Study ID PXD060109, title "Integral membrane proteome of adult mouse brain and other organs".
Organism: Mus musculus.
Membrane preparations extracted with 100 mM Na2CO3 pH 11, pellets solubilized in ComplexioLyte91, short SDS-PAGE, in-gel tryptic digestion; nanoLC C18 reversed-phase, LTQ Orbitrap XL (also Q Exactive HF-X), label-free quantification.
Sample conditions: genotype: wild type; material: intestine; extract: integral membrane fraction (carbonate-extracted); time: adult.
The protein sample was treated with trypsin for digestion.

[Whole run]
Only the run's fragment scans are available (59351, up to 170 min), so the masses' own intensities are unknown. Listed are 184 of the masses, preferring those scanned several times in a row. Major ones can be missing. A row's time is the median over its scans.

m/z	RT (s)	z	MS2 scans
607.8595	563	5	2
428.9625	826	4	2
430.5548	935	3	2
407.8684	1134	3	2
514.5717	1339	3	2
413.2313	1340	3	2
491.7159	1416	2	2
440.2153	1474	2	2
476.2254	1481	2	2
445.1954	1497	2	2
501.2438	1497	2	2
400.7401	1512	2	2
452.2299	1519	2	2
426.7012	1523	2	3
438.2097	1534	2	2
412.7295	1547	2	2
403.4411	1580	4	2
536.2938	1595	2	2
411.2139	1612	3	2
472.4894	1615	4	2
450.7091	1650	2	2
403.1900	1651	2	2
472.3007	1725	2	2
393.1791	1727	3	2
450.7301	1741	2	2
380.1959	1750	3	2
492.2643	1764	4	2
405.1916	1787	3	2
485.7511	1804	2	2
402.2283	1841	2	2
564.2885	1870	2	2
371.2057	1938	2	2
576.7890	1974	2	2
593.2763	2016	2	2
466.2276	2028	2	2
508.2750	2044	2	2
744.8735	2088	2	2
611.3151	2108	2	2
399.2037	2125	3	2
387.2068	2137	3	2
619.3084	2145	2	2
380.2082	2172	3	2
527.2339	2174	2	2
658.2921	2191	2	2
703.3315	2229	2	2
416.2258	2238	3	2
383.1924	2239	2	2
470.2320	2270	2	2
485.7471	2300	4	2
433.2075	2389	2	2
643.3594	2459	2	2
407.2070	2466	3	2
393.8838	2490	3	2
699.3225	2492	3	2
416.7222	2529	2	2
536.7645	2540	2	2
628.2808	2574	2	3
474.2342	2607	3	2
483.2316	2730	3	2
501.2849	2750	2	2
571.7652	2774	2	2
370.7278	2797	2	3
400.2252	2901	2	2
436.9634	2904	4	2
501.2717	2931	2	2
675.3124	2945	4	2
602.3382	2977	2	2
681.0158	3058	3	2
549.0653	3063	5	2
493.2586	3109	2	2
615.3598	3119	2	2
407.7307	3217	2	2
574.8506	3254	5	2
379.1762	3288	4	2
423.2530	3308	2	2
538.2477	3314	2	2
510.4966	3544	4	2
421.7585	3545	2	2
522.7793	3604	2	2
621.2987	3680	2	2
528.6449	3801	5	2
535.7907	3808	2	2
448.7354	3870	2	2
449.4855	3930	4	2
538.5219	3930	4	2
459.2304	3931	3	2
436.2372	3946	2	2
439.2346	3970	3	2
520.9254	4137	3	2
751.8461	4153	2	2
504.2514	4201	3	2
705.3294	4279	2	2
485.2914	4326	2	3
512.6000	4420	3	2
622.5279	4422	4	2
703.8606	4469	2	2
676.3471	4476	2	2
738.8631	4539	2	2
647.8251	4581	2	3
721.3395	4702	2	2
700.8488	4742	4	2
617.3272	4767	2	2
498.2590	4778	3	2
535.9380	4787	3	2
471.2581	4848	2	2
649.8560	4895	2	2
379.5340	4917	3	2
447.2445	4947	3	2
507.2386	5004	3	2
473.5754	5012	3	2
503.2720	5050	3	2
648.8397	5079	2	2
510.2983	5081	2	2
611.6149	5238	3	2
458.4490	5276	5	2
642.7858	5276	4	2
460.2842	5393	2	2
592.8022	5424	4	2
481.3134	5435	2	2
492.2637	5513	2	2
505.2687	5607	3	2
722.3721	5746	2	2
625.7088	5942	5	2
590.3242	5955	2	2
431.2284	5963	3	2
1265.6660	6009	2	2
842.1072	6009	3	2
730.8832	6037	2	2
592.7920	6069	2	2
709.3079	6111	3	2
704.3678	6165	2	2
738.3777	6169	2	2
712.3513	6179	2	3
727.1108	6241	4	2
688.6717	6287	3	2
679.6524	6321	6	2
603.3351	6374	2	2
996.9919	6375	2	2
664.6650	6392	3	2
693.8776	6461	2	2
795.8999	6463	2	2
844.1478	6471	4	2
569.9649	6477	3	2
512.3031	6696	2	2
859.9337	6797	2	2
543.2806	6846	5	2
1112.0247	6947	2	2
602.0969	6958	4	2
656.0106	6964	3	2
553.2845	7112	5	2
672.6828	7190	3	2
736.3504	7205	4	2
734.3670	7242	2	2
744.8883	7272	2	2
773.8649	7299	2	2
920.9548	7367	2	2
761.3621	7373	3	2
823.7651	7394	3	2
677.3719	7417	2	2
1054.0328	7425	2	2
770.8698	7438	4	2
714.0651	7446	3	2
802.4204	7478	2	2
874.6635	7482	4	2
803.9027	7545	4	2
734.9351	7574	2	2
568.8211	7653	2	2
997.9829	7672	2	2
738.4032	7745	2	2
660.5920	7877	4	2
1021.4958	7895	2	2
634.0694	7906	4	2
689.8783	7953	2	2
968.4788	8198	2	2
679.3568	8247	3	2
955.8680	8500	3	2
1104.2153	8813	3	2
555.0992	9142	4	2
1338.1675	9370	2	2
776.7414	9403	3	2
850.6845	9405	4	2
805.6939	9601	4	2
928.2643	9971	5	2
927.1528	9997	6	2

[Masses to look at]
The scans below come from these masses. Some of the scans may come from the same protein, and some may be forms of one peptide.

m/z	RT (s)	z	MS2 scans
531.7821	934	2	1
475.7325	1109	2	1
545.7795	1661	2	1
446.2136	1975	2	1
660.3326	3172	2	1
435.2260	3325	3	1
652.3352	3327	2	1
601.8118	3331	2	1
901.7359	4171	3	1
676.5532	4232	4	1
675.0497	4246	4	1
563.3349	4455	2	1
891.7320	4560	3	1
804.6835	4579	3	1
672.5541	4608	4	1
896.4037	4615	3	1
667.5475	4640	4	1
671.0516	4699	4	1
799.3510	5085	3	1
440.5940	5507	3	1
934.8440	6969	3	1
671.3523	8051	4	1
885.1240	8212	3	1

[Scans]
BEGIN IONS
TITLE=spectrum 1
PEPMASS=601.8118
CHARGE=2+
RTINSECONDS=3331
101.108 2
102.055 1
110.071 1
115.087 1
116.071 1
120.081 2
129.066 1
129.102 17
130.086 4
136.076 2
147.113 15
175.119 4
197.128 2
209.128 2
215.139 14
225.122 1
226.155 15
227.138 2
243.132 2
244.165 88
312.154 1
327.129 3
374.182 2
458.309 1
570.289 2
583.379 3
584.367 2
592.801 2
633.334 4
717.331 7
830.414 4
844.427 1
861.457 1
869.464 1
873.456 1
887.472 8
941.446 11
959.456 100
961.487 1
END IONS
Proposed sequence: EISFRPNDPK (0.99)
Matched peaks:
ion	m/z
y1	147.113
y2	244.165
y5	570.289
y7	873.456
b2	243.132
b5	633.334
b7	844.427
b8	959.456
y1-H2O	129.102
y1-NH3	130.086
y2-H2O	226.155
y2-NH3	227.138
b2-H2O	225.122
b3-H2O	312.154
b8-H2O	941.446
a1	102.055
a2	215.139
precursor-H2O++	592.801
PND internal	327.129
Imm-K	101.108
Imm-F	120.081

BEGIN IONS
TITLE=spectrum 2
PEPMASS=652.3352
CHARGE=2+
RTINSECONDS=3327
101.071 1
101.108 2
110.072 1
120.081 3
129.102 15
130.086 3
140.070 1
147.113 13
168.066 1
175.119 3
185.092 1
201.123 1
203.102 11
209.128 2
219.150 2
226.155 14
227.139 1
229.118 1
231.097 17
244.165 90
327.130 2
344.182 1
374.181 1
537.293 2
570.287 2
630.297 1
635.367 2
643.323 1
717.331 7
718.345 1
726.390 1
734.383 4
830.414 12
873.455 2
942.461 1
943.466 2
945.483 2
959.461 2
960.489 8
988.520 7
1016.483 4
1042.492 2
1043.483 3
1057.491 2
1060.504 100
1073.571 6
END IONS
Compared with scan 1, this peptide measures about 101.05 Da heavier. Shared peaks include that scan's y1, y2, y5 and y7. Moved by the same mass: that scan's b2 to 344.182 (b3 here), b5 to 734.383 (b6 here), b7 to 945.483 (b8 here), b8 to 1060.504 (b9 here).
Proposed sequence: TEISFRPNDPK (0.99)
Matched peaks:
ion	m/z
y1	147.113
y2	244.165
y5	570.287
y6	726.390
y7	873.455
y8	960.489
y9	1073.571
y9++	537.293
b2	231.097
b3	344.182
b6	734.383
b8	945.483
b9	1060.504
y1-H2O	129.102
y1-NH3	130.086
y2-H2O	226.155
y2-NH3	227.139
y8-NH3	943.466
b9-H2O	1042.492
b9-NH3	1043.483
a2	203.102
precursor-H2O++	643.323
IS internal	201.123
PND internal	327.130
Imm-K	101.108
Imm-F	120.081

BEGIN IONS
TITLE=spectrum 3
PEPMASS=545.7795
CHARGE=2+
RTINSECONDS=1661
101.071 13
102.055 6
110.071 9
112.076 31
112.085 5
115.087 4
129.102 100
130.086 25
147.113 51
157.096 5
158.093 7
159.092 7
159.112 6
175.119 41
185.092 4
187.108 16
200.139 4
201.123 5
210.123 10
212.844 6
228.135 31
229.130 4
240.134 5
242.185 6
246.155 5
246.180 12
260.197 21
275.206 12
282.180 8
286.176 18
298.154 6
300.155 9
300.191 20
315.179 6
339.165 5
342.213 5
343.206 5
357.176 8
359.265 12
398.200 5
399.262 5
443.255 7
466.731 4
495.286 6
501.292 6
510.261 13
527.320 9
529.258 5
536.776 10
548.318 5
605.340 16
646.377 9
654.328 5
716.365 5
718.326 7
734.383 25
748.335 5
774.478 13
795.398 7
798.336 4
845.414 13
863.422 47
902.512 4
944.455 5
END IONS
Proposed sequence: AK[+27.9949]EEGSWKK (0.50); alternatively [+27.9949]-AKEEGSWKK (0.35)
Same sequence; the site is what is uncertain.
Matched peaks (first sequence):
ion	m/z
y1	147.113
y2	275.206
y4	548.318
y5	605.340
y6	734.383
y7	863.422
y8++	510.261
b2	228.135
b3	357.176
b8	944.455
y1-H2O	129.102
y1-NH3	130.086
y6-H2O	716.365
y7-H2O	845.414
b2-H2O	210.123
b3-H2O	339.165
b7-H2O	798.336
a2	200.139
precursor-H2O++	536.776
Imm-E	102.055
Imm-W	159.092

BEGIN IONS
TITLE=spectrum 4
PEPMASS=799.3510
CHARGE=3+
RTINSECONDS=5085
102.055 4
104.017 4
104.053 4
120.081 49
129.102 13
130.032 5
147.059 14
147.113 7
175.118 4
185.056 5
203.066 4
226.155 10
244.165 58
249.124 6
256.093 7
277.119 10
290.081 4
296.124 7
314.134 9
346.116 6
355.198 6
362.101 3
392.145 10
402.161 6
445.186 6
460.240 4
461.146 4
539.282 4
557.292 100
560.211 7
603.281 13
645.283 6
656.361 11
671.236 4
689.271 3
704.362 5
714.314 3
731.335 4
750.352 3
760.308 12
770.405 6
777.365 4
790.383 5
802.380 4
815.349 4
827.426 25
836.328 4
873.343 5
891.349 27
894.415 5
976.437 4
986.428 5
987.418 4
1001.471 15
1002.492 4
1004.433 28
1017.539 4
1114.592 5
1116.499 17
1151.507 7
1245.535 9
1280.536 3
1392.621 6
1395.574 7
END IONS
Proposed sequence: DSAQKDDMIFEDC[+71.0371]GNVPSEPK (0.90)
Matched peaks:
ion	m/z
y1	147.113
y2	244.165
y4	460.240
y5	557.292
y6	656.361
y7	770.405
y8	827.426
y9	1001.471
y10	1116.499
y11	1245.535
y12	1392.621
b2	203.066
b4	402.161
b6	645.283
b7	760.308
b8	891.349
b9	1004.433
b10	1151.507
b11	1280.536
b12	1395.574
y1-H2O	129.102
y2-H2O	226.155
y3-H2O	355.198
y5-H2O	539.282
b2-H2O	185.056
b3-H2O	256.093
b8-H2O	873.343
b9-H2O	986.428
a9	976.437
FE-CO internal	249.124
FE internal	277.119
DC[+71.0371] internal	290.081
PSE-H2O internal	296.124
PSE internal	314.134
C[+71.0371]GN internal	346.116
DDM internal	362.101
FED internal	392.145
C[+71.0371]GNV internal	445.186
DC[+71.0371]GN internal	461.146
Imm-E	102.055
Imm-M	104.053
Imm-F	120.081

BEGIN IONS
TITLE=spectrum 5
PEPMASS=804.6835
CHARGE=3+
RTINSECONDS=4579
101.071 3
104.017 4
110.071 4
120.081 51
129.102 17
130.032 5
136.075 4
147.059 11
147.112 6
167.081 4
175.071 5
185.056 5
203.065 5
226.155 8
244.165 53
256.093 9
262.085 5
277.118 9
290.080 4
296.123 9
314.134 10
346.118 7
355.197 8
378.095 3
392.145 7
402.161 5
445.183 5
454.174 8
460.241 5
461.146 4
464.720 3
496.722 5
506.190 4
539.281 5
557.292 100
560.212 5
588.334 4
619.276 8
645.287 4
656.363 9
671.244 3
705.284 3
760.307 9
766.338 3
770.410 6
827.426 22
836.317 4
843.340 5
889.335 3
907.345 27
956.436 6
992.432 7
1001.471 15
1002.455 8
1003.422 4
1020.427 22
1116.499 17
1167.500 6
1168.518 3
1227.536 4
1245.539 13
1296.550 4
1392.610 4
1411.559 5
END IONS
Relative to scan 4, this peptide measures about 16.00 Da heavier. The peaks in common include scan 4's y5, y6, y7, y8, y9, y10, y11 and y12. Moved by the same mass: that scan's b8 to 907.345, b9 to 1020.427, b10 to 1167.500, b11 to 1296.550, b12 to 1411.559.
Proposed sequence: DSAQKDDM[+15.9949]IFEDC[+71.0371]GNVPSEPK (0.90)
Matched peaks:
ion	m/z
y1	147.112
y2	244.165
y4	460.241
y5	557.292
y6	656.363
y7	770.410
y8	827.426
y9	1001.471
y10	1116.499
y11	1245.539
y12	1392.610
y20+++	766.338
b2	203.065
b4	402.161
b6	645.287
b7	760.307
b8	907.345
b8++	454.174
b9	1020.427
b10	1167.500
b11	1296.550
b12	1411.559
y1-H2O	129.102
y2-H2O	226.155
y3-H2O	355.197
y5-H2O	539.281
y11-H2O	1227.536
b2-H2O	185.056
b3-H2O	256.093
b8-H2O	889.335
b9-CH4SO	956.436
a2	175.071
a9	992.432
DC[+71.0371]-CO internal	262.085
FE internal	277.118
DC[+71.0371] internal	290.080
PSE-H2O internal	296.123
PSE internal	314.134
C[+71.0371]GN internal	346.118
DDM[+15.9949] internal	378.095
FED internal	392.145
C[+71.0371]GNV internal	445.183
DC[+71.0371]GN internal	461.146
KDDM[+15.9949] internal	506.190
Imm-Q	101.071
Imm-F	120.081

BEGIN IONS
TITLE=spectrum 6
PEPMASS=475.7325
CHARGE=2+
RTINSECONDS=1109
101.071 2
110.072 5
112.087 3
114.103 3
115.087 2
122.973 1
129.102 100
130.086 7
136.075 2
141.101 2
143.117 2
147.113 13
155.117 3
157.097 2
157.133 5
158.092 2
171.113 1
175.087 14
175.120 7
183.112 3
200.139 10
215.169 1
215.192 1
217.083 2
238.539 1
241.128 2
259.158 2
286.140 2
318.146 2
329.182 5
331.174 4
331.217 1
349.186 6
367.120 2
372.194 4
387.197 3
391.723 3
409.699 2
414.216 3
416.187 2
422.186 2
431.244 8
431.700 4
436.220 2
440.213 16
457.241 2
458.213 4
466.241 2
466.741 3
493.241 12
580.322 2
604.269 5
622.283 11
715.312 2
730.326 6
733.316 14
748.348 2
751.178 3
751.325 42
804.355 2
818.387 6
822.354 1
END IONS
Proposed sequence: AKEEGSW[+15.9949]K (0.90)
Matched peaks:
ion	m/z
y1	147.113
y2	349.186
y3	436.220
y4	493.241
y5	622.283
y6	751.325
y7++	440.213
b2	200.139
b3	329.182
b7	804.355
y1-H2O	129.102
y1-NH3	130.086
y2-H2O	331.174
y5-H2O	604.269
y6-H2O	733.316
y7-NH3++	431.700
b2-NH3	183.112

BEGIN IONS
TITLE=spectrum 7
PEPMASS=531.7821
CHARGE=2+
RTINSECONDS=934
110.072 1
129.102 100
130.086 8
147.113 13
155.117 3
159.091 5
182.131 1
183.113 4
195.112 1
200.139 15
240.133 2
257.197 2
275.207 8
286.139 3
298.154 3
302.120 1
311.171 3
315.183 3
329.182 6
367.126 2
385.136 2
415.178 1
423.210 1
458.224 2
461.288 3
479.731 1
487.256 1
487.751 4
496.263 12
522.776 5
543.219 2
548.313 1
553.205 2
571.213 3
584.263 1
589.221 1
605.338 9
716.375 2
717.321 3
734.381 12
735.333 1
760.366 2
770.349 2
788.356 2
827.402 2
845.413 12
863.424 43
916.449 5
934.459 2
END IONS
Compared with scan 6, the neutral mass is about 112.10 Da heavier. The peaks in common include scan 6's b2, b3 and y1. Shifted by that mass: scan 6's b7 to 916.449 (b8 here), y2 to 461.288 (y3 here), y3 to 548.313 (y4 here), y4 to 605.338 (y5 here), y5 to 734.381 (y6 here).
Proposed sequence: AKEEGSWKK (0.99)
Matched peaks:
ion	m/z
y1	147.113
y2	275.207
y3	461.288
y4	548.313
y5	605.338
y6	734.381
y7	863.424
y8++	496.263
b2	200.139
b3	329.182
b4	458.224
b7	788.356
b8	916.449
y1-H2O	129.102
y1-NH3	130.086
y2-H2O	257.197
y6-H2O	716.375
y7-H2O	845.413
y7-H2O++	423.210
y8-H2O++	487.256
y8-NH3++	487.751
b2-H2O	182.131
b2-NH3	183.113
b3-H2O	311.171
b6-H2O	584.263
b7-H2O	770.349
a7	760.366
precursor-H2O++	522.776
WK internal	315.183
Imm-W	159.091

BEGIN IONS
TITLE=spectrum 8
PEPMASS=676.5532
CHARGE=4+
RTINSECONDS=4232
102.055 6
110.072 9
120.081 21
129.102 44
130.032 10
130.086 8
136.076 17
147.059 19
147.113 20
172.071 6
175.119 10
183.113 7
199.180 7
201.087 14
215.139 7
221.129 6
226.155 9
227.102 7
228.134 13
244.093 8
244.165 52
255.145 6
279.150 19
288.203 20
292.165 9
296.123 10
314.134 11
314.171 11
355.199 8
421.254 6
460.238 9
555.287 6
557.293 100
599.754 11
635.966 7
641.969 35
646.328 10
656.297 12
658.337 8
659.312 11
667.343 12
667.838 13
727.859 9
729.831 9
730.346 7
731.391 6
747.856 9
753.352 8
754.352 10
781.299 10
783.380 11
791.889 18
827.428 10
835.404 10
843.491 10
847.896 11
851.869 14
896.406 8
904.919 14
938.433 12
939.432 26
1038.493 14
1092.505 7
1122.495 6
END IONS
Proposed sequence: YKDSAQKDDM[+15.9949]IFEDC[+71.0371]GNVPSEPK (0.40)
Matched peaks:
ion	m/z
y1	147.113
y2	244.165
y4	460.238
y5	557.293
y5++	279.150
y8	827.428
y13++	753.352
b2	292.165
b10++	599.754
b11++	656.297
b12++	729.831
b14++	851.869
b19++	1122.495
y1-H2O	129.102
y1-NH3	130.086
y2-H2O	226.155
y3-H2O	355.199
PSE-H2O internal	296.123
PSE internal	314.134
Imm-E	102.055
Imm-F	120.081
Imm-Y	136.076

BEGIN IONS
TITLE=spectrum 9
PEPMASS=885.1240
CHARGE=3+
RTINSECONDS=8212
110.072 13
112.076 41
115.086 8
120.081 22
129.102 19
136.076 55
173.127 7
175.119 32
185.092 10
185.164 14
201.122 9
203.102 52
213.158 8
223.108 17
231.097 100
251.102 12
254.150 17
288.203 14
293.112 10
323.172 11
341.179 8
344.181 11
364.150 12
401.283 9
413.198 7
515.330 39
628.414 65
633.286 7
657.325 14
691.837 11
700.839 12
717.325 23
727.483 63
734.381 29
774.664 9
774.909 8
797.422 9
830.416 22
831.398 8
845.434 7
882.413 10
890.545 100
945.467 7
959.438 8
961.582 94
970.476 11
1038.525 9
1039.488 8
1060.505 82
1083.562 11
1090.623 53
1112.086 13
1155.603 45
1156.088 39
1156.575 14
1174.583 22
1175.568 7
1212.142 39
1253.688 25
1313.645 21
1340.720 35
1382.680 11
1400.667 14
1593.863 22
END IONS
Compared with scan 2, the neutral mass is about 1349.69 Da heavier. The peaks in common include scan 2's b2, b3, b6 and b9. Moved by the same mass, divided by the ion's charge: that scan's y2 to 1593.863 (y13 here), y9++ to 1212.142 (y20++ here).
Proposed sequence: TEISFRPNDPK[+27.9949]SYEAYVLNIIR (0.90)
Matched peaks:
ion	m/z
y1	175.119
y2	288.203
y3	401.283
y4	515.330
y5	628.414
y6	727.483
y7	890.545
y8	961.582
y9	1090.623
y10	1253.688
y11	1340.720
y13	1593.863
y18++	1112.086
y19++	1155.603
y20++	1212.142
b2	231.097
b3	344.181
b6	734.381
b9	1060.505
b11	1313.645
b11++	657.325
b12	1400.667
b12++	700.839
b15++	882.413
b4-H2O	413.198
b12-H2O	1382.680
b12-H2O++	691.837
b20-H2O++	1174.583
a2	203.102
IS-CO internal	173.127
VL-CO internal	185.164
IS internal	201.122
VL internal	213.158
SY-CO internal	223.108
SY internal	251.102
PK[+27.9949] internal	254.150
YE internal	293.112
PK[+27.9949]S-H2O internal	323.172
PK[+27.9949]S internal	341.179
YEA internal	364.150
PK[+27.9949]SYE internal	633.286
Imm-F	120.081
Imm-Y	136.076

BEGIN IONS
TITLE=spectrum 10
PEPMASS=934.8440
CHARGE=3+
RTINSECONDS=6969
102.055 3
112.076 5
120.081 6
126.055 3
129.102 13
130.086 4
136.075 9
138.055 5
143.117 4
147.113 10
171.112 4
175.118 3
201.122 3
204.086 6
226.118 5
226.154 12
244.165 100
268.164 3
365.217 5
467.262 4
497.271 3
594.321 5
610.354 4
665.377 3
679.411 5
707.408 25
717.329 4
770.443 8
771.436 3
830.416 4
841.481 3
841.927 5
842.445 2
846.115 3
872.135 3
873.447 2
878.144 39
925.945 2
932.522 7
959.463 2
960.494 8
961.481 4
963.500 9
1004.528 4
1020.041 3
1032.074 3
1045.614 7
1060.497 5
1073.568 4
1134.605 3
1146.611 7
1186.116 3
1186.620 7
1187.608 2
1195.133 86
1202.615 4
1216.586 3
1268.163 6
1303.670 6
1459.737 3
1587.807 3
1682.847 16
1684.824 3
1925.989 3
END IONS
Compared with scan 2, this peptide measures about 1498.85 Da heavier. Recurring here: scan 2's y1, y2, y7, y8 and y9.
Proposed sequence: VAPPGLTQIPQIQK[+27.9949]TEISFRPNDPK (0.50); alternatively VAPPGLTQIPQIQKT[+27.9949]EISFRPNDPK (0.35)
Same sequence; the site is what is uncertain.
Matched peaks (first sequence):
ion	m/z
y1	147.113
y2	244.165
y7	873.447
y8	960.494
y9	1073.568
y10	1202.615
y11	1303.670
y12	1459.737
y13	1587.807
y16	1925.989
y16++	963.500
y17++	1020.041
y19++	1134.605
y22++	1268.163
b2	171.112
b3	268.164
b4	365.217
y1-H2O	129.102
y1-NH3	130.086
y2-H2O	226.154
y14-NH3++	842.445
a2	143.117
QIPQ internal	467.262
PGLTQ internal	497.271
PPGLTQ internal	594.321
PGLTQI internal	610.354
Imm-E	102.055
Imm-F	120.081

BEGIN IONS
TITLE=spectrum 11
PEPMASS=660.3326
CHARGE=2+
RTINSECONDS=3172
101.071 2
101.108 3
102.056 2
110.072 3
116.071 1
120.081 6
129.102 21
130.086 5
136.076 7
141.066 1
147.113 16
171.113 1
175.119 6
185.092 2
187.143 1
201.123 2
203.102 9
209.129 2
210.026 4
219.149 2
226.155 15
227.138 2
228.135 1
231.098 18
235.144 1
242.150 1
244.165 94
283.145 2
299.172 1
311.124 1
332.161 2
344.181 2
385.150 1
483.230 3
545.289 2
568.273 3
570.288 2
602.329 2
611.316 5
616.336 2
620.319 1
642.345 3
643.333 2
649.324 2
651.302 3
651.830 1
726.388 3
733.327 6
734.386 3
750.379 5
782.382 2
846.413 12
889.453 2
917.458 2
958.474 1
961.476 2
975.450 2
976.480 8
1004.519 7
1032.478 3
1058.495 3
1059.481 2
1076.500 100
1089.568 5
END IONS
Proposed sequence: no confident match

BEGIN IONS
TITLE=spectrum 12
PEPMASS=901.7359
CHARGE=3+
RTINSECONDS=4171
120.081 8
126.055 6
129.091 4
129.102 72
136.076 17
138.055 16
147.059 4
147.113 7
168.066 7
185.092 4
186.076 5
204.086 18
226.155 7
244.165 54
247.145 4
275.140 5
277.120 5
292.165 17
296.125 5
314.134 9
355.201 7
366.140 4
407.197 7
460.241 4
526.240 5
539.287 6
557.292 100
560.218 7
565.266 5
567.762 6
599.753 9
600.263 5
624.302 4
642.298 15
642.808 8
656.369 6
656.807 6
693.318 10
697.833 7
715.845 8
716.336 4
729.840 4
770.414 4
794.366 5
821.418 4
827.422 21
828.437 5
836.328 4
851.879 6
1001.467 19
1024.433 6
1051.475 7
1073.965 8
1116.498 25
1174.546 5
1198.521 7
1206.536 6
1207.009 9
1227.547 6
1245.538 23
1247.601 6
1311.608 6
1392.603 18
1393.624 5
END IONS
Against scan 5, the neutral mass is about 291.16 Da heavier. Shared peaks include scan 5's y5, y6, y7, y8, y9, y10, y11 and y12. Moved by the same mass, divided by the ion's charge: that scan's b4 to 693.318 (b6 here), b7 to 1051.475 (b9 here), b8 to 1198.521 (b10 here), b8++ to 599.753 (b10++ here), b9 to 1311.608 (b11 here).
Proposed sequence: YKDSAQKDDM[+15.9949]IFEDC[+71.0371]GNVPSEPK (0.90)
Matched peaks:
ion	m/z
y1	147.113
y2	244.165
y4	460.241
y5	557.292
y6	656.369
y7	770.414
y8	827.422
y9	1001.467
y10	1116.498
y11	1245.538
y12	1392.603
y21++	1206.536
b2	292.165
b3	407.197
b5	565.266
b6	693.318
b7	821.418
b9	1051.475
b9++	526.240
b10	1198.521
b10++	599.753
b11	1311.608
b12++	729.840
b13++	794.366
b14++	851.879
b17++	1024.433
b18++	1073.965
y1-H2O	129.102
y2-H2O	226.155
y3-H2O	355.201
y5-H2O	539.287
y11-H2O	1227.547
b2-NH3	275.140
b11-CH4SO	1247.601
PS internal	185.092
FE internal	277.120
PSE-H2O internal	296.125
PSE internal	314.134
Imm-F	120.081
Imm-Y	136.076

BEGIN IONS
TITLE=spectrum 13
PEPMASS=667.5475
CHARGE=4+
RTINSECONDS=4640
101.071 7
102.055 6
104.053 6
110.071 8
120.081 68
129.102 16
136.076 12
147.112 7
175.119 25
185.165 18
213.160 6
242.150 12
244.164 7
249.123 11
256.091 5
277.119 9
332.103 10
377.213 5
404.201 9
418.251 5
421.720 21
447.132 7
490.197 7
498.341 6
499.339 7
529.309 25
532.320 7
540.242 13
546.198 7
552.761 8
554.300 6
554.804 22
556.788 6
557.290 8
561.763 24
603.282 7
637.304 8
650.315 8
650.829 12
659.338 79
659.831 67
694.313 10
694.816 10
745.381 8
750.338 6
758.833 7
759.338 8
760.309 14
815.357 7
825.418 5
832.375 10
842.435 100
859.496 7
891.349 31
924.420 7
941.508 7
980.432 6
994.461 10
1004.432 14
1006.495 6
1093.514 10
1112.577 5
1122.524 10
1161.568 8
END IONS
Compared with scan 4, this peptide measures about 271.13 Da heavier. The peaks in common include scan 4's b7, b8 and b9.
Proposed sequence: DSAQKDDMIFEDC[+57.0215]GNVPSEPKER (0.99)
Matched peaks:
ion	m/z
y1	175.119
y4	529.309
y6	745.381
y7	842.435
y7++	421.720
y8	941.508
y10	1112.577
y10++	556.788
y12++	694.313
y13++	758.833
y14++	832.375
b7	760.309
b8	891.349
b9	1004.432
y7-NH3	825.418
b3-H2O	256.091
FE-CO internal	249.123
FE internal	277.119
C[+57.0215]GN internal	332.103
DC[+57.0215]GN internal	447.132
KDDM internal	490.197
Imm-Q	101.071
Imm-E	102.055
Imm-M	104.053
Imm-F	120.081
y10++ isotope	557.290
y12++ isotope	694.816
y13++ isotope	759.338

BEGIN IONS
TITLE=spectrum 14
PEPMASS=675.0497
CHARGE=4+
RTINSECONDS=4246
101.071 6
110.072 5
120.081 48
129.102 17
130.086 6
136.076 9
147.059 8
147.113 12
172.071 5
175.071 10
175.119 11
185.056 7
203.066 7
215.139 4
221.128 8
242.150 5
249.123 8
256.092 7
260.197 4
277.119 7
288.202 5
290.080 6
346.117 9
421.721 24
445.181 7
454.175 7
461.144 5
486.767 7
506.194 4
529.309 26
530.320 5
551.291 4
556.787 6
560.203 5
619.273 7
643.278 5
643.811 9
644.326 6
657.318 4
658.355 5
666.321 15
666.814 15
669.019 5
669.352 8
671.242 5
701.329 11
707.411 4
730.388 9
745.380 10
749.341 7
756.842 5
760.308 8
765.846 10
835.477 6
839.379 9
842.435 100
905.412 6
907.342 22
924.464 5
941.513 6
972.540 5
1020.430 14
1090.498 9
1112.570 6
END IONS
Compared with scan 5, this peptide measures about 285.14 Da heavier. The peaks in common include scan 5's b2, b7, b8, b8++ and b9. Moved by the same mass: scan 5's y2 to 529.309 (y4 here), y4 to 745.380 (y6 here), y5 to 842.435 (y7 here), y6 to 941.513 (y8 here), y8 to 1112.570 (y10 here).
Proposed sequence: DSAQKDDM[+15.9949]IFEDC[+71.0371]GNVPSEPKER (0.90)
Matched peaks:
ion	m/z
y1	175.119
y4	529.309
y5	658.355
y6	745.380
y7	842.435
y7++	421.721
y8	941.513
y10	1112.570
y10++	556.787
y11++	643.811
y12++	701.329
y13++	765.846
y14++	839.379
b2	203.066
b7	760.308
b8	907.342
b8++	454.175
b9	1020.430
y13-H2O++	756.842
b2-H2O	185.056
b3-H2O	256.092
a2	175.071
GN internal	172.071
FE-CO internal	249.123
FE internal	277.119
DC[+71.0371] internal	290.080
C[+71.0371]GN internal	346.117
DC[+71.0371]GN internal	461.144
KDDM[+15.9949] internal	506.194
Imm-Q	101.071
Imm-F	120.081

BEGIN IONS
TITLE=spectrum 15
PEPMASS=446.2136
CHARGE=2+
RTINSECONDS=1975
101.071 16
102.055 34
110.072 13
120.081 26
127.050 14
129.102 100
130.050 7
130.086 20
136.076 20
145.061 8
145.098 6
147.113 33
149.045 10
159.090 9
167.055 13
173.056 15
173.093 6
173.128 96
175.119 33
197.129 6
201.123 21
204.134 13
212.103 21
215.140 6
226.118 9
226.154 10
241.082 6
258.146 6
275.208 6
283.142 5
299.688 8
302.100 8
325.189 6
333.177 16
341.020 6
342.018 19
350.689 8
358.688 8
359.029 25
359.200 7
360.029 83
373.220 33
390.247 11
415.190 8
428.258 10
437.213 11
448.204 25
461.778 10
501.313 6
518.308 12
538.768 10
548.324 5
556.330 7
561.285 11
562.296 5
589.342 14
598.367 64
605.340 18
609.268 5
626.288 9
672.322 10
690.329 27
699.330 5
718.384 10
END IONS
Proposed sequence: [+27.9949]-EEGSWKK (0.35)
Matched peaks:
ion	m/z
y1	147.113
y2	275.208
y4	548.324
y5	605.340
y1-H2O	129.102
y1-NH3	130.086
y6-H2O++	358.688
a1	130.050
precursor-H2O++	437.213
Imm-E	102.055
Imm-W	159.090

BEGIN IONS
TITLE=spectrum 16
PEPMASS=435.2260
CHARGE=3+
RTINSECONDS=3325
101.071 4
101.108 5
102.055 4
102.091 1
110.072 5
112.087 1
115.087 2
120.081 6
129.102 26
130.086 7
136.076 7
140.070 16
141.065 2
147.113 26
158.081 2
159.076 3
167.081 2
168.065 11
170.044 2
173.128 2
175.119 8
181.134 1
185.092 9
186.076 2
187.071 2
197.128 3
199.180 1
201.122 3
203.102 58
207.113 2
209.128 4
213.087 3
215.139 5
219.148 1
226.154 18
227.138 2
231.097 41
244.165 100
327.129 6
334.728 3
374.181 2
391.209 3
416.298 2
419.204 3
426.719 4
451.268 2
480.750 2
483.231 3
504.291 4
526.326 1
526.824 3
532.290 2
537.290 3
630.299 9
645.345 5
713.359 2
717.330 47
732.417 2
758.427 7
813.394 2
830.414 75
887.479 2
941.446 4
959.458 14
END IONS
The same neutral mass as scan 2, at another charge and at about the same time. Recurring here: scan 2's b2, y1, y2 and y9++.
Proposed sequence: TEISFRPNDPK (0.90)
Matched peaks:
ion	m/z
y1	147.113
y2	244.165
y8++	480.750
y9++	537.290
b2	231.097
y1-H2O	129.102
y1-NH3	130.086
y2-H2O	226.154
y2-NH3	227.138
b2-H2O	213.087
a2	203.102
IS-CO internal	173.128
IS internal	201.122
PND internal	327.129
SFR internal	391.209
RPND internal	483.231
ISFR internal	504.291
Imm-K	101.108
Imm-E	102.055
Imm-R-NH3	112.087
Imm-F	120.081

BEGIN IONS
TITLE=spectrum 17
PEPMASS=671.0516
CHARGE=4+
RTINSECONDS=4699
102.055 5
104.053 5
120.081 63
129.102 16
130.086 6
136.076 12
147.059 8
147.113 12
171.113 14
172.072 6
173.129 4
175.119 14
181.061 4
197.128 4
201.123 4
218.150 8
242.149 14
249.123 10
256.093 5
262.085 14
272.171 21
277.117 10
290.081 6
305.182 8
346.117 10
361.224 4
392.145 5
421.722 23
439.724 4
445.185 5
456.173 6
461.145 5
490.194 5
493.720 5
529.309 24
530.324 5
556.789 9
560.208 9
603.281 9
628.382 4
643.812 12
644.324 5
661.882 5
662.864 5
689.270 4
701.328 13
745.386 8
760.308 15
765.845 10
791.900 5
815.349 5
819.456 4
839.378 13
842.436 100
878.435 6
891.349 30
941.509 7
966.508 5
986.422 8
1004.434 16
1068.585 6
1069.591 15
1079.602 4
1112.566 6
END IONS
Compared with scan 13, this peptide measures about 14.02 Da heavier. Recurring here: scan 13's y1, y4, y6, y7, y7++, y8, y10 and y10++. Shifted by that mass, divided by the ion's charge: that scan's y12++ to 701.328, y13++ to 765.845, y14++ to 839.378.
Proposed sequence: DSAQKDDMIFEDC[+71.0371]GNVPSEPKER (0.90)
Matched peaks:
ion	m/z
y1	175.119
y4	529.309
y6	745.386
y7	842.436
y7++	421.722
y8	941.509
y10	1112.566
y10++	556.789
y11++	643.812
y12++	701.328
y13++	765.845
y14++	839.378
b7	760.308
b8	891.349
b9	1004.434
b3-H2O	256.093
b9-H2O	986.422
b9-H2O++	493.720
GN internal	172.072
VP internal	197.128
FE-CO internal	249.123
DC[+71.0371]-CO internal	262.085
FE internal	277.117
DC[+71.0371] internal	290.081
C[+71.0371]GN internal	346.117
FED internal	392.145
C[+71.0371]GNV internal	445.185
DC[+71.0371]GN internal	461.145
KDDM internal	490.194
Imm-E	102.055
Imm-M	104.053
Imm-F	120.081

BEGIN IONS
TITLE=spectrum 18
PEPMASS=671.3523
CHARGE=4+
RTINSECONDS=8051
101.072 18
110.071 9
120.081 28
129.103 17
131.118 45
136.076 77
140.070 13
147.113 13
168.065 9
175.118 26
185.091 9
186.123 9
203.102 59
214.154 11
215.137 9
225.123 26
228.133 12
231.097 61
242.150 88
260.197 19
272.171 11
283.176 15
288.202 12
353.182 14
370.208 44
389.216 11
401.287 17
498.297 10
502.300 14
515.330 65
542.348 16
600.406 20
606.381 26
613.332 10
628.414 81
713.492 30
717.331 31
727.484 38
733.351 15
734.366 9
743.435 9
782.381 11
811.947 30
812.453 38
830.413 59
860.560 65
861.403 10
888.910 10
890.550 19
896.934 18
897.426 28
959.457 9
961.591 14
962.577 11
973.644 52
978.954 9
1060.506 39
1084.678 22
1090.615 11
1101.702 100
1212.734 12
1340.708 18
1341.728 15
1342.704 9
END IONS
Against scan 9, this peptide measures about 29.03 Da heavier. Shared peaks include scan 9's y3, y4, y5, y6, y7, y8, y9 and y11. Moved by the same mass, divided by the ion's charge: that scan's b15++ to 896.934.
Proposed sequence: TEISFRPNDPK[+57.0215]SYEAYVLNIIR (0.70)
Matched peaks:
ion	m/z
y1	175.118
y2	288.202
y3	401.287
y4	515.330
y5	628.414
y6	727.484
y7	890.550
y8	961.591
y9	1090.615
y11	1340.708
y13++	811.947
b2	231.097
b9	1060.506
b14++	861.403
b15++	896.934
y4-NH3	498.297
a2	203.102
PK[+57.0215]S internal	370.208
PK[+57.0215]SYEA internal	733.351
Imm-F	120.081
Imm-Y	136.076
y13++ isotope	812.453

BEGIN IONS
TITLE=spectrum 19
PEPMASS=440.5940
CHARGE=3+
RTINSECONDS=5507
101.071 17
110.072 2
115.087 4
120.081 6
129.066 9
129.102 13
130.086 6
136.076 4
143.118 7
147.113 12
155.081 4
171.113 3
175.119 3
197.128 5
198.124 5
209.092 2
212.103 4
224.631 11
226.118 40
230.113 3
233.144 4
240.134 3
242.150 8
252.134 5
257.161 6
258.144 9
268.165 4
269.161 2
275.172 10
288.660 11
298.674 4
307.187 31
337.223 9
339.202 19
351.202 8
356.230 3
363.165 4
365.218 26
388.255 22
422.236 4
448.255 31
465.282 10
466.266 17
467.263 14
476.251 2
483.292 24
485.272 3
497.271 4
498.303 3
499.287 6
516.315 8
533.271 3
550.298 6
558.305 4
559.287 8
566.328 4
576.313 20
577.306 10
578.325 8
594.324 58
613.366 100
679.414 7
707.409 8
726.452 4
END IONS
Proposed sequence: PPGLTQIPQIQK (0.99)
Matched peaks:
ion	m/z
y1	147.113
y2	275.172
y3	388.255
y4	516.315
y5	613.366
y5++	307.187
y6	726.452
b3	252.134
b4	365.218
b5	466.266
b6	594.324
b7	707.409
y1-H2O	129.102
y1-NH3	130.086
y2-H2O	257.161
y2-NH3	258.144
y4-H2O	498.303
y4-NH3	499.287
y5-NH3++	298.674
b5-H2O	448.255
b6-H2O	576.313
a4	337.223
a6	566.328
a7	679.414
GL-CO internal	143.118
PG internal	155.081
GL internal	171.113
PQ-CO internal	198.124
TQ-H2O internal	212.103
PQ internal	226.118
TQ internal	230.113
QI internal	242.150
PGL internal	268.165
QIP internal	339.202
QIPQ internal	467.263
PGLTQ internal	497.271
Imm-Q	101.071

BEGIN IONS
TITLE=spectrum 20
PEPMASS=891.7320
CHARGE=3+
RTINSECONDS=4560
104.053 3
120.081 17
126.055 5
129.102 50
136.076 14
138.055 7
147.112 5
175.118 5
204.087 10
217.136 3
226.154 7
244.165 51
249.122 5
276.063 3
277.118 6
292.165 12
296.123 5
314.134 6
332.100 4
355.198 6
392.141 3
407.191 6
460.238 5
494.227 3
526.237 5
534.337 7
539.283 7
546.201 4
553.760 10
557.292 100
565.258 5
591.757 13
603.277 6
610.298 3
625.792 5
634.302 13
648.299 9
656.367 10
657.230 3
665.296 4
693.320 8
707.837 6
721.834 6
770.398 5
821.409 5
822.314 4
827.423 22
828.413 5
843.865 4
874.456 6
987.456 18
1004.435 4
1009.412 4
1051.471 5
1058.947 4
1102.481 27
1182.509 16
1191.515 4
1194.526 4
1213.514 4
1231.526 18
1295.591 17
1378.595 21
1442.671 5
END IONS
Against scan 12, the neutral mass is about 30.01 Da lighter. Shared peaks include that scan's b9++, y1, y2, y4, y5, y6, y7 and y8. Shifted by that mass, divided by the ion's charge: scan 12's b17++ to 1009.412, b18++ to 1058.947, y21++ to 1191.515.
Proposed sequence: YKDSAQKDDMIFEDC[+57.0215]GNVPSEPK (0.99)
Matched peaks:
ion	m/z
y1	147.112
y2	244.165
y4	460.238
y5	557.292
y6	656.367
y7	770.398
y8	827.423
y9	987.456
y10	1102.481
y11	1231.526
y12	1378.595
y21++	1191.515
b2	292.165
b3	407.191
b4	494.227
b5	565.258
b6	693.320
b7	821.409
b9	1051.471
b9++	526.237
b10	1182.509
b10++	591.757
b11	1295.591
b11++	648.299
b12	1442.671
b12++	721.834
b14++	843.865
b17++	1009.412
b18++	1058.947
y1-H2O	129.102
y2-H2O	226.154
y3-H2O	355.198
y5-H2O	539.283
y11-H2O	1213.514
FE-CO internal	249.122
DC[+57.0215] internal	276.063
FE internal	277.118
PSE-H2O internal	296.123
PSE internal	314.134
C[+57.0215]GN internal	332.100
Imm-M	104.053
Imm-F	120.081
Imm-Y	136.076

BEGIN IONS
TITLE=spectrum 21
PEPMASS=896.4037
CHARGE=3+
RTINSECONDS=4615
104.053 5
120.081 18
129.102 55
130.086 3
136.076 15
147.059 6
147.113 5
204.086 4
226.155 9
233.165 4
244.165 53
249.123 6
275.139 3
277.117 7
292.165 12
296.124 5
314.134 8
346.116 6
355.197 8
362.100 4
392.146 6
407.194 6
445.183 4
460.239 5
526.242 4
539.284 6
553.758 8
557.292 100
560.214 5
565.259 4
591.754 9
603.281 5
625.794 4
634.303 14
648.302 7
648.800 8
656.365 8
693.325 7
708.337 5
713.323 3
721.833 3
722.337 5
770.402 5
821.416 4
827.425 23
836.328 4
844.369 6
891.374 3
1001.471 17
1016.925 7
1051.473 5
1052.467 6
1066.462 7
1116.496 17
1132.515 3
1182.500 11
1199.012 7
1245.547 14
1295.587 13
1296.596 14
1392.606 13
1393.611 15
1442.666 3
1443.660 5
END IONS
Against scan 20, this peptide measures about 14.02 Da heavier. Shared peaks include that scan's b12++, y1, y2, y4, y5, y6, y7 and y8. Shifted by that mass: that scan's y9 to 1001.471, y10 to 1116.496, y11 to 1245.547, y12 to 1392.606.
Proposed sequence: YKDSAQKDDMIFEDC[+71.0371]GNVPSEPK (0.90)
Matched peaks:
ion	m/z
y1	147.113
y2	244.165
y4	460.239
y5	557.292
y6	656.365
y7	770.402
y8	827.425
y9	1001.471
y10	1116.496
y11	1245.547
y12	1392.606
b2	292.165
b3	407.194
b5	565.259
b6	693.325
b7	821.416
b9	1051.473
b9++	526.242
b10	1182.500
b10++	591.754
b11	1295.587
b11++	648.302
b12	1442.666
b12++	721.833
y1-H2O	129.102
y1-NH3	130.086
y2-H2O	226.155
y3-H2O	355.197
y5-H2O	539.284
y20-NH3++	1132.515
b2-NH3	275.139
b12-NH3++	713.323
FE-CO internal	249.123
FE internal	277.117
PSE-H2O internal	296.124
PSE internal	314.134
C[+71.0371]GN internal	346.116
DDM internal	362.100
FED internal	392.146
C[+71.0371]GNV internal	445.183
Imm-M	104.053
Imm-F	120.081
Imm-Y	136.076
b11++ isotope	648.800
b12++ isotope	722.337
b11 isotope	1296.596
y12 isotope	1393.611
b12 isotope	1443.660

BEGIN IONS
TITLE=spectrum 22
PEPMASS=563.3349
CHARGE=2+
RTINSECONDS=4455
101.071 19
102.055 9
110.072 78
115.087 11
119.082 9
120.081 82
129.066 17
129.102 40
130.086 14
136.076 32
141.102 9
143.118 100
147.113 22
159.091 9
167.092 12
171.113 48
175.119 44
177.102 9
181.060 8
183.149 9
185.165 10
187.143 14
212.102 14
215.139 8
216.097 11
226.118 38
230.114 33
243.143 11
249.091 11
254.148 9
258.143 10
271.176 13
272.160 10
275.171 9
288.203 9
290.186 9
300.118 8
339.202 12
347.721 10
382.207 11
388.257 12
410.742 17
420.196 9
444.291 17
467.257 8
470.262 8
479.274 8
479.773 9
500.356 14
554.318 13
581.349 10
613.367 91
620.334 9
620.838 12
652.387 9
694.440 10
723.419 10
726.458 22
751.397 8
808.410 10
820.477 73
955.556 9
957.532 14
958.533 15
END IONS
Compared with scan 19, the neutral mass is about 194.10 Da lighter. The peaks in common include scan 19's y1, y2, y3, y5 and y6. Shifted by that mass: scan 19's b4 to 171.113 (b2 here), b5 to 272.160 (b3 here).
Proposed sequence: GLTQIPQIQK (0.99)
Matched peaks:
ion	m/z
y1	147.113
y2	275.171
y3	388.257
y5	613.367
y6	726.458
y8	955.556
b2	171.113
b3	272.160
y1-H2O	129.102
y1-NH3	130.086
y2-NH3	258.143
b3-H2O	254.148
b4-H2O	382.207
a2	143.118
QIP internal	339.202
QIPQ internal	467.257
Imm-Q	101.071

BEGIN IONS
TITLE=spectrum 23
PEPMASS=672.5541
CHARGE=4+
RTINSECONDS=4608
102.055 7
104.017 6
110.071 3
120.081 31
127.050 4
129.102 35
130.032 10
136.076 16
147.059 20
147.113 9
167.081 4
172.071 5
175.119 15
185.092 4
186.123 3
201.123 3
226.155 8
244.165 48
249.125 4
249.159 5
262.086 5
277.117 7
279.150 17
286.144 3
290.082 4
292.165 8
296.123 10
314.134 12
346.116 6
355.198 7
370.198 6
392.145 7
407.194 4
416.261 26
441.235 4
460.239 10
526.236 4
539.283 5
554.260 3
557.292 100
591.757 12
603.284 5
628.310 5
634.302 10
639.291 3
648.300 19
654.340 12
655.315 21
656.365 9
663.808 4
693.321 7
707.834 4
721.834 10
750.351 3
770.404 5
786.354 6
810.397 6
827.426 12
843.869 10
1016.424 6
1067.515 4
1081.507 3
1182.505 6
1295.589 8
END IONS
The same neutral mass as scan 21, at another charge and at about the same time. The peaks in common include scan 21's b12++, y1, y2, y4, y5, y6, y7 and y8.
Proposed sequence: YKDSAQKDDMIFEDC[+71.0371]GNVPSEPK (0.90)
Matched peaks:
ion	m/z
y1	147.113
y2	244.165
y4	460.239
y5	557.292
y5++	279.150
y6	656.365
y7	770.404
y8	827.426
b2	292.165
b3	407.194
b6	693.321
b9++	526.236
b10	1182.505
b10++	591.757
b11	1295.589
b11++	648.300
b12++	721.834
b13++	786.354
b14++	843.869
b17++	1016.424
y1-H2O	129.102
y2-H2O	226.155
y3-H2O	355.198
y5-H2O	539.283
y8-NH3	810.397
b11-H2O++	639.291
PS-H2O internal	167.081
GN internal	172.071
PS internal	185.092
FE-CO internal	249.125
DC[+71.0371]-CO internal	262.086
FE internal	277.117
DC[+71.0371] internal	290.082
PSE-H2O internal	296.123
PSE internal	314.134
C[+71.0371]GN internal	346.116
FED internal	392.145
Imm-E	102.055
Imm-F	120.081
Imm-Y	136.076

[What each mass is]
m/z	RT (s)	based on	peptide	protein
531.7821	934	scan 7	AKEEGSWKK	Atp1b1
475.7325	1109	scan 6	AKEEGSW[+15.9949]K	Atp1b1
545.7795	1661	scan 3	AK[+27.9949]EEGSWKK (site uncertain)	Atp1b1
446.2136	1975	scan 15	[+27.9949]-EEGSWKK (only a guess)	Atp1b1, if the peptide is right
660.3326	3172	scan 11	unlabelled	-
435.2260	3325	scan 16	TEISFRPNDPK	Atp1b1
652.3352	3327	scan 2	TEISFRPNDPK	Atp1b1
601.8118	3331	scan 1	EISFRPNDPK	Atp1b1
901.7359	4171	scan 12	YKDSAQKDDM[+15.9949]IFEDC[+71.0371]GNVPSEPK	Atp1b1
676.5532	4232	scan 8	YKDSAQKDDM[+15.9949]IFEDC[+71.0371]GNVPSEPK (only a guess)	Atp1b1, if the peptide is right
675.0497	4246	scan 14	DSAQKDDM[+15.9949]IFEDC[+71.0371]GNVPSEPKER	Atp1b1
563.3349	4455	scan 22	GLTQIPQIQK	Atp1b1
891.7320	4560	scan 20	YKDSAQKDDMIFEDC[+57.0215]GNVPSEPK	Atp1b1
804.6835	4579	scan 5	DSAQKDDM[+15.9949]IFEDC[+71.0371]GNVPSEPK	Atp1b1
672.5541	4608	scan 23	YKDSAQKDDMIFEDC[+71.0371]GNVPSEPK	Atp1b1
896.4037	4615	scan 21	YKDSAQKDDMIFEDC[+71.0371]GNVPSEPK	Atp1b1
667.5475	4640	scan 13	DSAQKDDMIFEDC[+57.0215]GNVPSEPKER	Atp1b1
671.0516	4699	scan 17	DSAQKDDMIFEDC[+71.0371]GNVPSEPKER	Atp1b1
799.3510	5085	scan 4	DSAQKDDMIFEDC[+71.0371]GNVPSEPK	Atp1b1
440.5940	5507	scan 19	PPGLTQIPQIQK	Atp1b1
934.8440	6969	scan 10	VAPPGLTQIPQIQK[+27.9949]TEISFRPNDPK (site uncertain)	Atp1b1
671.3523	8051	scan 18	TEISFRPNDPK[+57.0215]SYEAYVLNIIR (uncertain)	Atp1b1, if the peptide is right
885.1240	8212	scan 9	TEISFRPNDPK[+27.9949]SYEAYVLNIIR	Atp1b1

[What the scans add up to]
- Scans 1, 2, 3, 4, 5, 6, 7, 9, 10, 12, 13, 14, 16, 17, 19, 20, 21, 22 and 23: 11 peptides of Sodium/potassium-transporting ATPase subunit beta-1 (Atp1b1, P14094). These scans cover residues 6-14, 72-107 and 112-136 of its 304 residues. Scans 8, 15 and 18 may belong here too.